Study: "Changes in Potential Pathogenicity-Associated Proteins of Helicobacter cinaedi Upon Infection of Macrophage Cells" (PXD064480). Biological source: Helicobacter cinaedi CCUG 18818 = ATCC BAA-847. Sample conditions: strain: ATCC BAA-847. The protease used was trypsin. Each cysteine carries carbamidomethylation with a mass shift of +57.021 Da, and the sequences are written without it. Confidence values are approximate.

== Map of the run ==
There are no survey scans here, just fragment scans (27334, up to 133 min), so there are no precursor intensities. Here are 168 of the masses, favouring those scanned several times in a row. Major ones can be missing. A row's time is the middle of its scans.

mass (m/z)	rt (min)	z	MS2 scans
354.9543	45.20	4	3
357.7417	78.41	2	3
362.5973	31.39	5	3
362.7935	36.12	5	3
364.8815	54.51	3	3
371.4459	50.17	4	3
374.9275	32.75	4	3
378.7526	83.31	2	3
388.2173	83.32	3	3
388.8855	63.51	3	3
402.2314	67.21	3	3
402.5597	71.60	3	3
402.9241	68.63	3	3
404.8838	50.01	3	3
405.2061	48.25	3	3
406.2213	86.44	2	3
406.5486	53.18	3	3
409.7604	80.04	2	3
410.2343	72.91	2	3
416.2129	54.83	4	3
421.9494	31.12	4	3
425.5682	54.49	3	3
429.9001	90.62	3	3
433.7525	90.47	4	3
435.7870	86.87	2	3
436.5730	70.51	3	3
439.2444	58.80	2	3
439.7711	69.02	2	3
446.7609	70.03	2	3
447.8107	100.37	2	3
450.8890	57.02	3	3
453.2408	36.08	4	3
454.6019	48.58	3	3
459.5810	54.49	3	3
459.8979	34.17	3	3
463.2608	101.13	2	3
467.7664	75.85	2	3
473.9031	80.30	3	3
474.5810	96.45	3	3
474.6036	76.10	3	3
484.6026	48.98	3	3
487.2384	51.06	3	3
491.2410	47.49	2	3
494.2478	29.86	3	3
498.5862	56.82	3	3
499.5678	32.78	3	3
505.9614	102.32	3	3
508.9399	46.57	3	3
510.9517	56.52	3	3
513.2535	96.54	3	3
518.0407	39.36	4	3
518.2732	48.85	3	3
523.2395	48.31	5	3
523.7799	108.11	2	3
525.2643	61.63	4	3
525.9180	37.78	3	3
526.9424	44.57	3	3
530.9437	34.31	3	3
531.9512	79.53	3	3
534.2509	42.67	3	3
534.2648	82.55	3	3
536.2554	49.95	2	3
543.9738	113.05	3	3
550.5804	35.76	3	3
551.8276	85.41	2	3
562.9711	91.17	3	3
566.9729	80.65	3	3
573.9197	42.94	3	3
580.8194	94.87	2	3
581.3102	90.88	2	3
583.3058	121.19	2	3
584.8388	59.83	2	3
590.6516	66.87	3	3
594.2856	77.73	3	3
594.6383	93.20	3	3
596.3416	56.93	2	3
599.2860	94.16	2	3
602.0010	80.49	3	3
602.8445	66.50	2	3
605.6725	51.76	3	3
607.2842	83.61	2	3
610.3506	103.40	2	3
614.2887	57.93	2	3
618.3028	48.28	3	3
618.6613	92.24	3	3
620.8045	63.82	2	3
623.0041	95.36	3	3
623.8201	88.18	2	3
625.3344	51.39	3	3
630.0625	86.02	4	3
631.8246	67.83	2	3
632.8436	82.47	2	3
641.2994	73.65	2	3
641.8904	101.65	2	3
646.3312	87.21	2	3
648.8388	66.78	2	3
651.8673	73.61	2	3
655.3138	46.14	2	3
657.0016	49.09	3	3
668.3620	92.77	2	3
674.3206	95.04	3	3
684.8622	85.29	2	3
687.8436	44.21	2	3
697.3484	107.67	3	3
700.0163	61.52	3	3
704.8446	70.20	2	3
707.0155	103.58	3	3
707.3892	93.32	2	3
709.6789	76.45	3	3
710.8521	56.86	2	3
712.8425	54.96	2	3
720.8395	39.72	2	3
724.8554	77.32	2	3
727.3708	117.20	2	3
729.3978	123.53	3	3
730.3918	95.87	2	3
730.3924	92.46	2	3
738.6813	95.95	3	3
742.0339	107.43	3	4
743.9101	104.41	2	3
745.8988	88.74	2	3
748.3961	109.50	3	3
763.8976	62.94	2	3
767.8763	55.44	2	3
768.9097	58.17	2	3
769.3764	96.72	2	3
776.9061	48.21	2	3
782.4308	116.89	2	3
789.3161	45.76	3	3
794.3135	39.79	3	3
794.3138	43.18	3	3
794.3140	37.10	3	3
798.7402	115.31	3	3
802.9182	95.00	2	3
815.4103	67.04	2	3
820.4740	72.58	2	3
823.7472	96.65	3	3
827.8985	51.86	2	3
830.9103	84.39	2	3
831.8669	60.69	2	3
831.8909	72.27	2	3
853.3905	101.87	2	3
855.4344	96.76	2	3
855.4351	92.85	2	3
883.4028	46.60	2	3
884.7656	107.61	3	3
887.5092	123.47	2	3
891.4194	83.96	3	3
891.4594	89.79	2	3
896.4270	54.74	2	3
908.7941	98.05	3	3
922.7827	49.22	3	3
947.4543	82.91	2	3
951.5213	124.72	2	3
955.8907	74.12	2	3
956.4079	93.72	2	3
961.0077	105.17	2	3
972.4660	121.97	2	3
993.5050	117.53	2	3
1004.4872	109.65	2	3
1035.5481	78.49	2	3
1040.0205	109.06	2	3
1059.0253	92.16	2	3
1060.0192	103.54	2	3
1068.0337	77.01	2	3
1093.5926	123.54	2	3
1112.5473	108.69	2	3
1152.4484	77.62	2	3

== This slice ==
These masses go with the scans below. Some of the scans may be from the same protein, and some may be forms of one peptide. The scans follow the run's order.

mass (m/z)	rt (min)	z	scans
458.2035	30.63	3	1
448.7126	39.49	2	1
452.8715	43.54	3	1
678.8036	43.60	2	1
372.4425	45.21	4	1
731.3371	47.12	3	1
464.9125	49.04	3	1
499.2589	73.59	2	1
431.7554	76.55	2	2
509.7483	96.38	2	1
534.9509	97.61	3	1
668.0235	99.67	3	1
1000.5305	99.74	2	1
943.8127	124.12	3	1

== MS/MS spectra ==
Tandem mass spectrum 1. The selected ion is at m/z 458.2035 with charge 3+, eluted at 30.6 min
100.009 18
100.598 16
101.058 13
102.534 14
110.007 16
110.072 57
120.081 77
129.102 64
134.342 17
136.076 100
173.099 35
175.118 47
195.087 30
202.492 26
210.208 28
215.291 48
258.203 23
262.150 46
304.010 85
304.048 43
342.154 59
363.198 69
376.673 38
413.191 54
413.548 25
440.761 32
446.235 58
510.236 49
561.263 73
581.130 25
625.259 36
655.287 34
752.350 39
Putative peptide: FGHAYATDM(ox)TSR
Est. probability: 0.99
Source protein: Truncated flagellin modification protein (pseA, A0AAI8QFV6)
Assigned peaks: 110.072 is H immonium, 120.081 is F immonium, 136.076 is Y immonium, 173.099 is y3-H2O++, 175.118 is y1, 195.087 is internal GH, 262.150 is y2, 342.154 is b3, 363.198 is y3, 413.191 is b4, 446.235 is y4-CH4SO, 510.236 is y4, 561.263 is y5-CH4SO, 625.259 is y5

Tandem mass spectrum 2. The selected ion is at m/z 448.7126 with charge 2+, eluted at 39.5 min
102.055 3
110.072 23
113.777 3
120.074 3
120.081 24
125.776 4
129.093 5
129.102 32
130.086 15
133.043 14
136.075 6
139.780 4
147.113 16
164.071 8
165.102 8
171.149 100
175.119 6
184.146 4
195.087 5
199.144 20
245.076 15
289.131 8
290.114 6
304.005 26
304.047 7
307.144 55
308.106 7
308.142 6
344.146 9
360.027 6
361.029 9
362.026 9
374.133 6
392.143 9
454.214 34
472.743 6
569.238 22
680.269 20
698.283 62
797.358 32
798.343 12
Putative peptide: VVEDFCK
Est. probability: 0.99
Source protein: Truncated flagellin modification protein (pseA, A0AAI8QFV6)
Assigned peaks: 102.055 is E immonium, 120.081 is F immonium, 129.102 is y1-H2O, 130.086 is y1-NH3, 133.043 is C(cam) immonium, 147.113 is y1, 171.149 is a2, 199.144 is b2, 245.076 is internal ED, 289.131 is y2-H2O, 290.114 is y2-NH3, 307.144 is y2, 308.106 is internal FC, 344.146 is internal VED, 374.133 is internal EDF-H2O, 392.143 is internal EDF, 454.214 is y3, 569.238 is y4, 680.269 is y5-H2O, 698.283 is y5, 797.358 is y6

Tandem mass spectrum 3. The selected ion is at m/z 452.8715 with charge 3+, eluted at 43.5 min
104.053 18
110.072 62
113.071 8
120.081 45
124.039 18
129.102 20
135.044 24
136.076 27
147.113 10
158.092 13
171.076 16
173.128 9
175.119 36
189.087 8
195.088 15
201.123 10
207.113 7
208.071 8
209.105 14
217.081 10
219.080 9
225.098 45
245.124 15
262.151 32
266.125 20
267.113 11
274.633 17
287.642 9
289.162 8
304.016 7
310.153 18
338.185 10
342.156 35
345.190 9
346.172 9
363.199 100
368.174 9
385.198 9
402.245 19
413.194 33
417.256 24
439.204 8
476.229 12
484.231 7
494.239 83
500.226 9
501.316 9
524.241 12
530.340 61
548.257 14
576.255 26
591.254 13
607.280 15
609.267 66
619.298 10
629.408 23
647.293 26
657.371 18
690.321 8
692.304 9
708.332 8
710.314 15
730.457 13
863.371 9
Compared with scan 1, this peptide measures about 16.00 Da lighter. Recurring here: that scan's b3, b4, y1, y2 and y3. Moved by the same mass: scan 1's y4 to 494.239, y5 to 609.267.
Putative peptide: FGHAYATDMTSR
Est. probability: 0.99
Source protein: Truncated flagellin modification protein (pseA, A0AAI8QFV6)
Assigned peaks: 104.053 is M immonium, 110.072 is H immonium, 120.081 is F immonium, 136.076 is Y immonium, 158.092 is y1-NH3, 171.076 is internal TS-H2O, 175.119 is y1, 189.087 is internal TS, 195.088 is internal GH, 209.105 is internal HA, 217.081 is internal TD, 245.124 is y2-NH3, 262.151 is y2, 266.125 is internal GHA, 342.156 is b3, 345.190 is y3-H2O, 346.172 is y3-NH3, 363.199 is y3, 385.198 is a4, 413.194 is b4, 476.229 is y4-H2O, 494.239 is y4, 576.255 is b5, 591.254 is y5-H2O, 609.267 is y5, 619.298 is a6, 647.293 is b6, 692.304 is y6-H2O, 710.314 is y6, 863.371 is b8

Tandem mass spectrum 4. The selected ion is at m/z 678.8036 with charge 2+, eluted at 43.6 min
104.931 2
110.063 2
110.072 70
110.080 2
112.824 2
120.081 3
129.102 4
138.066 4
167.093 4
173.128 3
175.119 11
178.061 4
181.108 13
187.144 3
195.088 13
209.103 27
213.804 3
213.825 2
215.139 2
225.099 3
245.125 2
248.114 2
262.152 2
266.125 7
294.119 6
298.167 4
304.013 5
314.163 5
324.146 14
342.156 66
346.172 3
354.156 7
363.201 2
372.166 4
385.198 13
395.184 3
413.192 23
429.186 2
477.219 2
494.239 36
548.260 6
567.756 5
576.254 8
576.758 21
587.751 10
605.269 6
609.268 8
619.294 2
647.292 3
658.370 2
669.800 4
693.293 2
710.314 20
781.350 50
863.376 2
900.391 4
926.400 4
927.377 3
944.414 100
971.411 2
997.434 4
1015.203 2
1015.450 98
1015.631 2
Same neutral mass as scan 3, at another charge and at about the same time. Recurring here: that scan's b6, b8, y1, y2, y3, y4, y5 and y6.
Putative peptide: FGHAYATDMTSR
Est. probability: 0.99
Source protein: Truncated flagellin modification protein (pseA, A0AAI8QFV6)
Assigned peaks: 110.072 is H immonium, 120.081 is F immonium, 167.093 is internal GH-CO, 175.119 is y1, 181.108 is internal HA-CO, 195.088 is internal GH, 209.103 is internal HA, 245.125 is y2-NH3, 262.152 is y2, 266.125 is internal GHA, 314.163 is a3, 342.156 is b3, 346.172 is y3-NH3, 363.201 is y3, 372.166 is internal HAY, 385.198 is a4, 395.184 is b4-H2O, 413.192 is b4, 429.186 is internal GHAY, 494.239 is y4, 548.260 is a5, 567.756 is y10-H2O++, 576.254 is b5, 576.758 is y10++, 605.269 is y11++, 609.268 is y5, 619.294 is a6, 647.292 is b6, 669.800 is precursor-H2O++, 693.293 is y6-NH3, 710.314 is y6, 781.350 is y7, 863.376 is b8, 926.400 is y8-H2O, 944.414 is y8, 997.434 is y9-H2O, 1015.450 is y9

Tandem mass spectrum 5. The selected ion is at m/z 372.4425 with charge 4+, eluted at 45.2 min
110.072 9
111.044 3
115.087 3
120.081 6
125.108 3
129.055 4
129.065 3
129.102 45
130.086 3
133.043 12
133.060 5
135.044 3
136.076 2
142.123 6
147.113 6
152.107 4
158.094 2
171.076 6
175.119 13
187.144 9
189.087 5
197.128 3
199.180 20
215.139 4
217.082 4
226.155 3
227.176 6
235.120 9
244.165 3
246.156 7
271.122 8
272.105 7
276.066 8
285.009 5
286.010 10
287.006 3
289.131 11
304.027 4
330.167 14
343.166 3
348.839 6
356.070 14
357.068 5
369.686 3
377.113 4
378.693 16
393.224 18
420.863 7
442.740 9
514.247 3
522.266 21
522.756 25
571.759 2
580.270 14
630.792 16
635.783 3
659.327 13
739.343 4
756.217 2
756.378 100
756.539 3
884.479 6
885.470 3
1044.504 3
Putative peptide: LLTDCKPHEFAR
Est. probability: 0.99
Source protein: Uncharacterized protein (HCBAA847_1511, A0AAI8QGK1)
Assigned peaks: 110.072 is H immonium, 120.081 is F immonium, 133.043 is C(cam) immonium, 158.094 is y1-NH3, 175.119 is y1, 187.144 is internal LT-CO, 189.087 is internal TD-CO, 197.128 is internal LT-H2O, 199.180 is a2, 215.139 is internal LT, 217.082 is internal TD, 226.155 is internal KP, 227.176 is b2, 235.120 is internal PH, 246.156 is y2, 276.066 is internal DC, 289.131 is internal CK, 330.167 is y5++, 348.839 is y8+++, 369.686 is y6-H2O++, 377.113 is internal TDC, 378.693 is y6++, 393.224 is y3, 420.863 is y10+++, 442.740 is y7++, 514.247 is y8-NH3++, 522.266 is y4, 522.756 is y8++, 571.759 is y9-NH3++, 580.270 is y9++, 630.792 is y10++, 659.327 is y5, 756.378 is y6, 884.479 is y7, 1044.504 is y8

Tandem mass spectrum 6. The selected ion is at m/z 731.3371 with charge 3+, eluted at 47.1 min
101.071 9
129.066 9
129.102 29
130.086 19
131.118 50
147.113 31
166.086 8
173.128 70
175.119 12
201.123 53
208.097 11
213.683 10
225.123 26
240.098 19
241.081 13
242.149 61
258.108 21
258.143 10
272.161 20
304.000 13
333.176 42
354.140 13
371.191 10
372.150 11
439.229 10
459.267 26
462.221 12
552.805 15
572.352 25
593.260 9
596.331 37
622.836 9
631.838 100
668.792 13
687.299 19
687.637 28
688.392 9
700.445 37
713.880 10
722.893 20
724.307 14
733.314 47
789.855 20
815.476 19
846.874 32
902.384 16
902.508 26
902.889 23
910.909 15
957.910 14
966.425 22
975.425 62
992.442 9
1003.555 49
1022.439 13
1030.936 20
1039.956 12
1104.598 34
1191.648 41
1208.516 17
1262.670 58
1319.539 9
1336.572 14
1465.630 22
Putative peptide: IQEQNIEQSERENMEGEK selected as M+1
Est. probability: 0.90
Assigned peaks: 101.071 is Q immonium, 129.102 is y1-H2O, 130.086 is y1-NH3, 147.113 is y1, 225.123 is b2-NH3, 242.149 is b2, 258.143 is y2-H2O, 333.176 is y3, 354.140 is internal EQN-H2O, 371.191 is b3, 372.150 is internal EQN, 462.221 is y4, 593.260 is y5, 668.792 is y11++, 724.307 is y12-H2O++, 733.314 is y12++, 789.855 is y13++, 846.874 is y14++, 902.384 is y15-NH3++, 902.889 is y15-NH3++ isotope, 910.909 is y15++, 966.425 is y16-H2O++, 975.425 is y16++, 992.442 is y8, 1030.936 is y17-NH3++, 1208.516 is y10, 1319.539 is y11-NH3, 1336.572 is y11, 1465.630 is y12

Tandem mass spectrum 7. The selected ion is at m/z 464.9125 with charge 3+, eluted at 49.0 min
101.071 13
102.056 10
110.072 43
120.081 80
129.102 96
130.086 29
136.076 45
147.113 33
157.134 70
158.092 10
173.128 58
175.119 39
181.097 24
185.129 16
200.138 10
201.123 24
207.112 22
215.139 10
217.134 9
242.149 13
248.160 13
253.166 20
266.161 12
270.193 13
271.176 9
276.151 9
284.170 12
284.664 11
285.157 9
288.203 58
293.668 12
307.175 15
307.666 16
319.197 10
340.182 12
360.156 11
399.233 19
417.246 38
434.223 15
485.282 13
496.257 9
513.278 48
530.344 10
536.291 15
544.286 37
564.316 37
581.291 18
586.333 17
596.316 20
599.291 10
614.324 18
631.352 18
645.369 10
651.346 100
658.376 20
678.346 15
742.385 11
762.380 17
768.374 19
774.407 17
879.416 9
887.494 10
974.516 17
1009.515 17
Putative peptide: LRENTQSFEIR
Est. probability: 0.99
Source protein: Uncharacterized protein (HCBAA847_1511, A0AAI8QGK1)
Assigned peaks: 101.071 is Q immonium, 102.056 is E immonium, 120.081 is F immonium, 158.092 is y1-NH3, 175.119 is y1, 253.166 is b2-NH3, 270.193 is b2, 271.176 is y2-NH3, 288.203 is y2, 307.666 is b5++, 399.233 is b3, 417.246 is y3, 485.282 is a4, 513.278 is b4, 564.316 is y4, 586.333 is a5, 596.316 is b5-H2O, 614.324 is b5, 651.346 is y5, 742.385 is b6, 762.380 is y6-NH3

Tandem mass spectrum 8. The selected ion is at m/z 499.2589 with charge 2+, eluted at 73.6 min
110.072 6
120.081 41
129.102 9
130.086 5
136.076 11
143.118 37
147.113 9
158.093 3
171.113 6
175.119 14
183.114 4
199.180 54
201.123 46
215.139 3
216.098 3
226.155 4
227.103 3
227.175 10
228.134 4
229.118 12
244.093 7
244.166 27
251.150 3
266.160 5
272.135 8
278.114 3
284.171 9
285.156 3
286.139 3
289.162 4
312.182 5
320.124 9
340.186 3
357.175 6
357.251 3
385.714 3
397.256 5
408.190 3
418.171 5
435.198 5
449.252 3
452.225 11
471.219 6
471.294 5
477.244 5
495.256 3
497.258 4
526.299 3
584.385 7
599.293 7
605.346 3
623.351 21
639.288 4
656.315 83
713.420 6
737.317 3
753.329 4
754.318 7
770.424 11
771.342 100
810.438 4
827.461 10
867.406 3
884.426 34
Putative peptide: ILDGFYNR
Est. probability: 0.99
Source protein: Truncated flagellin modification protein (pseA, A0AAI8QFV6)
Assigned peaks: 120.081 is F immonium, 136.076 is Y immonium, 158.093 is y1-NH3, 175.119 is y1, 199.180 is a2, 201.123 is internal LD-CO, 227.175 is b2, 229.118 is internal LD, 272.135 is y2-NH3, 278.114 is internal YN, 286.139 is internal LDG, 289.162 is y2, 320.124 is internal DGF, 435.198 is y3-NH3, 452.225 is y3, 599.293 is y4, 639.288 is y5-NH3, 656.315 is y5, 753.329 is y6-H2O, 754.318 is y6-NH3, 771.342 is y6, 867.406 is y7-NH3, 884.426 is y7

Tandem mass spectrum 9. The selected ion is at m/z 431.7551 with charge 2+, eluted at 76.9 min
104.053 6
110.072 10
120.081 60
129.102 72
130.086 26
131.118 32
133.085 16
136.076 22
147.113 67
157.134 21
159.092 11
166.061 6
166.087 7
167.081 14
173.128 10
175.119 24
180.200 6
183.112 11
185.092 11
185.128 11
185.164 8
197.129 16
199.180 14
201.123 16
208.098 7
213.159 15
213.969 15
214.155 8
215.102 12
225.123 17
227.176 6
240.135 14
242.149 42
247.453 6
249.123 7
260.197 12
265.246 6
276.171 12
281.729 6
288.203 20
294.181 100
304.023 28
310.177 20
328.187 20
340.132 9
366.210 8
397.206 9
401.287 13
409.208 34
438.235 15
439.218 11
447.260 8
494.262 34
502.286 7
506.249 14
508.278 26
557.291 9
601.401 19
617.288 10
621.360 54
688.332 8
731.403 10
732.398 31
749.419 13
Putative peptide: IQIVDFK
Est. probability: 0.99
Source protein: Uncharacterized protein (HCBAA847_1511, A0AAI8QGK1)
Assigned peaks: 120.081 is F immonium, 129.102 is y1-H2O, 130.086 is y1-NH3, 147.113 is y1, 185.164 is internal IV-CO, 213.159 is internal IV, 214.155 is a2, 215.102 is internal VD, 225.123 is b2-NH3, 242.149 is b2, 276.171 is y2-H2O, 294.181 is y2, 328.187 is internal IVD, 366.210 is y6-H2O++, 409.208 is y3, 508.278 is y4, 621.360 is y5, 731.403 is y6-H2O, 732.398 is y6-NH3, 749.419 is y6
Likely also present: DKLAEMIPSYK/3 at m/z 432.23, with 310.177 is y2, 397.206 is y3, 494.262 is y4, 557.291 is b5, 688.332 is b6

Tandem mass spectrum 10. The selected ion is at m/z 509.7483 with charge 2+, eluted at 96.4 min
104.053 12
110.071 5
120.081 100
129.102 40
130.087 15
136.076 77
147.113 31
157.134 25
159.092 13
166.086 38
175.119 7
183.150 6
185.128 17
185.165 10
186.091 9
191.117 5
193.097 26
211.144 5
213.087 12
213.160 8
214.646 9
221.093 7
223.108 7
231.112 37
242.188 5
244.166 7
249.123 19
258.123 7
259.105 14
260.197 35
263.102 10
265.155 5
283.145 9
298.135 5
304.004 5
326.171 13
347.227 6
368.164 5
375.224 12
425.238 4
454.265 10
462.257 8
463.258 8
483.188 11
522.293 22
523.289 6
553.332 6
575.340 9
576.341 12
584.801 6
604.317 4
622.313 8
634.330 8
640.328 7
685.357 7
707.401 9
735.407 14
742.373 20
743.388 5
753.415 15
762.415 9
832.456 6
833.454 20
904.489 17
Putative peptide: EFGYFDIK
Est. probability: 0.99
Source protein: Apolipoprotein N-acyltransferase (HCBAA847_1212, A0AAI8MNF3)
Assigned peaks: 120.081 is F immonium, 129.102 is y1-H2O, 130.087 is y1-NH3, 136.076 is Y immonium, 147.113 is y1, 242.188 is y2-H2O, 249.123 is a2, 259.105 is b2-H2O, 260.197 is y2, 368.164 is internal FGY, 375.224 is y3, 483.188 is internal GYFD, 522.293 is y4, 685.357 is y5, 742.373 is y6
Likely also present: IAAWIDSLK/2 at m/z 508.79, with 185.128 is b2, 347.227 is y3, 462.257 is y4, 575.340 is y5, 832.456 is y7

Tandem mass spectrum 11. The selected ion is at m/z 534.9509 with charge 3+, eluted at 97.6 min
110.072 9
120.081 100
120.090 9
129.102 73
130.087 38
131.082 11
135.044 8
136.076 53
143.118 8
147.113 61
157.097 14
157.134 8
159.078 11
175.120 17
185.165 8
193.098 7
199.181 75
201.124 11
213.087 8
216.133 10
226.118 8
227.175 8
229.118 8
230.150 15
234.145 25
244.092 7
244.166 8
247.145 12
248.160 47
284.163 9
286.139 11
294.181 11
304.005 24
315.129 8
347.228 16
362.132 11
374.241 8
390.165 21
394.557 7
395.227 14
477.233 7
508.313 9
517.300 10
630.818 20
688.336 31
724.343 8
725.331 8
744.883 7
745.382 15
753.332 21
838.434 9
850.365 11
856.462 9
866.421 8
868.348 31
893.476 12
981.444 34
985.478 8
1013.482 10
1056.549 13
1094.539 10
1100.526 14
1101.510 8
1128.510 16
Putative peptide: ILDGFYNRDIFTK selected as M+1
Est. probability: 0.99
Source protein: Truncated flagellin modification protein (pseA, A0AAI8QFV6)
Assigned peaks: 120.081 is F immonium, 129.102 is y1-H2O, 130.087 is y1-NH3, 136.076 is Y immonium, 147.113 is y1, 199.181 is a2, 201.124 is internal LD-CO, 227.175 is b2, 229.118 is internal LD, 230.150 is y2-H2O, 248.160 is y2, 286.139 is internal LDG, 395.227 is y3, 477.233 is internal DIFT, 508.313 is y4, 630.818 is y10++, 688.336 is y11++, 744.883 is y12++, 745.382 is y12++ isotope, 893.476 is y7, 1056.549 is y8, 1094.539 is b9

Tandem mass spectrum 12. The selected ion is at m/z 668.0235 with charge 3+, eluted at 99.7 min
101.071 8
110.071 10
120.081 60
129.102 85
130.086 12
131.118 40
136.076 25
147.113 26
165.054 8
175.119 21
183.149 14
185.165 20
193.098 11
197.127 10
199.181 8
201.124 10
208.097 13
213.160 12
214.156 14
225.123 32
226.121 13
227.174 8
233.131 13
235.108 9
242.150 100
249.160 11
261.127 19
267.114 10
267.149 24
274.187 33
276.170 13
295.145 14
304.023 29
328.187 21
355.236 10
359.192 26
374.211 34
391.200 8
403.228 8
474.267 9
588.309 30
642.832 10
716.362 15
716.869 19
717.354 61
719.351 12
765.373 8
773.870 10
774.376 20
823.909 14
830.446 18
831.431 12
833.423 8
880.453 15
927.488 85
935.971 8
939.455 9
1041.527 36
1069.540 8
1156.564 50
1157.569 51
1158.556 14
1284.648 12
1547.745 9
Putative peptide: IQIVDFKDNPIENAEVR selected as M+2
Est. probability: 0.99
Source protein: Uncharacterized protein (HCBAA847_1511, A0AAI8QGK1)
Assigned peaks: 101.071 is Q immonium, 120.081 is F immonium, 175.119 is y1, 185.165 is internal IV-CO, 213.160 is internal IV, 214.156 is a2, 225.123 is b2-NH3, 242.150 is b2, 274.187 is y2, 276.170 is internal FK, 328.187 is internal IVD, 355.236 is b3, 391.200 is internal DFK, 403.228 is y3, 474.267 is y4, 588.309 is y5, 642.832 is y11++, 716.362 is y12++, 716.869 is y12++ isotope, 717.354 is y6, 765.373 is y13-NH3++, 773.870 is y13++, 774.376 is y13++ isotope, 830.446 is y7, 927.488 is y8, 1041.527 is y9, 1156.564 is y10, 1157.569 is y10 isotope, 1284.648 is y11

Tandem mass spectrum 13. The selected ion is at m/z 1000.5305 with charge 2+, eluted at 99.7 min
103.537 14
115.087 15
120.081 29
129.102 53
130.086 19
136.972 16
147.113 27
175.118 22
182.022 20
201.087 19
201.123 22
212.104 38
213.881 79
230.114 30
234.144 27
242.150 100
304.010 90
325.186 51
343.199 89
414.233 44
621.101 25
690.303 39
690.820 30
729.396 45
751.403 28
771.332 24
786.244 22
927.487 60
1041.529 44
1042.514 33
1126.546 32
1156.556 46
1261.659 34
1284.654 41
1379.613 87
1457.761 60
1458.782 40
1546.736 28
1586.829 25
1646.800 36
Relative to scan 9, the neutral mass is about 1137.55 Da heavier. Recurring here: that scan's b2. Moved by the same mass: scan 9's y1 to 1284.654 (y11 here), y3 to 1546.736 (y13 here).
Putative peptide: IQIVDFKDNPIENAEVR
Est. probability: 0.90
Source protein: Uncharacterized protein (HCBAA847_1511, A0AAI8QGK1)
Assigned peaks: 120.081 is F immonium, 175.118 is y1, 242.150 is b2, 325.186 is internal NPI, 927.487 is y8, 1041.529 is y9, 1156.556 is y10, 1284.654 is y11, 1546.736 is y13

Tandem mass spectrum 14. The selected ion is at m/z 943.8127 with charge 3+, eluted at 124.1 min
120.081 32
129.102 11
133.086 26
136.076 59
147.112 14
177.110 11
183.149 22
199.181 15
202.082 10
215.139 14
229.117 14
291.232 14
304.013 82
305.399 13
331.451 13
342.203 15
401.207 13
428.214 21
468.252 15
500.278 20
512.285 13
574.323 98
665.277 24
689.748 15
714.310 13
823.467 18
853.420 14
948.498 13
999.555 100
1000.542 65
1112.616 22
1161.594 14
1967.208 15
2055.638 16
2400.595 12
Putative peptide: ATDVDYILFSNLDSYIPTNIPTTQK
Est. probability: 0.60
Source protein: Uncharacterized protein (HCBAA847_1511, A0AAI8QGK1), if the peptide is right
Assigned peaks: 120.081 is F immonium, 129.102 is y1-H2O, 136.076 is Y immonium, 147.112 is y1, 202.082 is internal SN, 229.117 is internal LD, 428.214 is internal PTTQ, 500.278 is y9++, 574.323 is y5, 665.277 is b6, 999.555 is y9, 1112.616 is y10

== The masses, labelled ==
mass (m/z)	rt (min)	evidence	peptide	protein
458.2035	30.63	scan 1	FGHAYATDM(ox)TSR	pseA
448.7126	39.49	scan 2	VVEDFCK	pseA
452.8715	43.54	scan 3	FGHAYATDMTSR	pseA
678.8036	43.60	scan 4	FGHAYATDMTSR	pseA
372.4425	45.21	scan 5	LLTDCKPHEFAR	Uncharacterized protein (A0AAI8QGK1)
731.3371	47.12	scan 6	IQEQNIEQSERENMEGEK selected as M+1	-
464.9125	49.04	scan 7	LRENTQSFEIR	Uncharacterized protein (A0AAI8QGK1)
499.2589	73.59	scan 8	ILDGFYNR	pseA
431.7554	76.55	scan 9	IQIVDFK	Uncharacterized protein (A0AAI8QGK1)
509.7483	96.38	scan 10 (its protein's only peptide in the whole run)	EFGYFDIK	Apolipoprotein N-acyltransferase (A0AAI8MNF3) (rests on one peptide)
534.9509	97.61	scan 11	ILDGFYNRDIFTK selected as M+1	pseA
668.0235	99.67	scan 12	IQIVDFKDNPIENAEVR selected as M+2	Uncharacterized protein (A0AAI8QGK1)
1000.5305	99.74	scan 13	IQIVDFKDNPIENAEVR	Uncharacterized protein (A0AAI8QGK1)
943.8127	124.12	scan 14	ATDVDYILFSNLDSYIPTNIPTTQK (uncertain)	Uncharacterized protein (A0AAI8QGK1), if the peptide is right

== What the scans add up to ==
- Scans 1, 2, 3, 4, 8 and 11: 4 peptides of Truncated flagellin modification protein (pseA, A0AAI8QFV6). These scans cover residues 286-297, 324-330 and 342-354 of its 369 residues.
- Scans 5, 7, 9, 12 and 13: 4 peptides of Uncharacterized protein (HCBAA847_1511, A0AAI8QGK1). These scans cover residues 17-33, 65-75 and 504-515 of its 734 residues. Scan 14 may belong here too.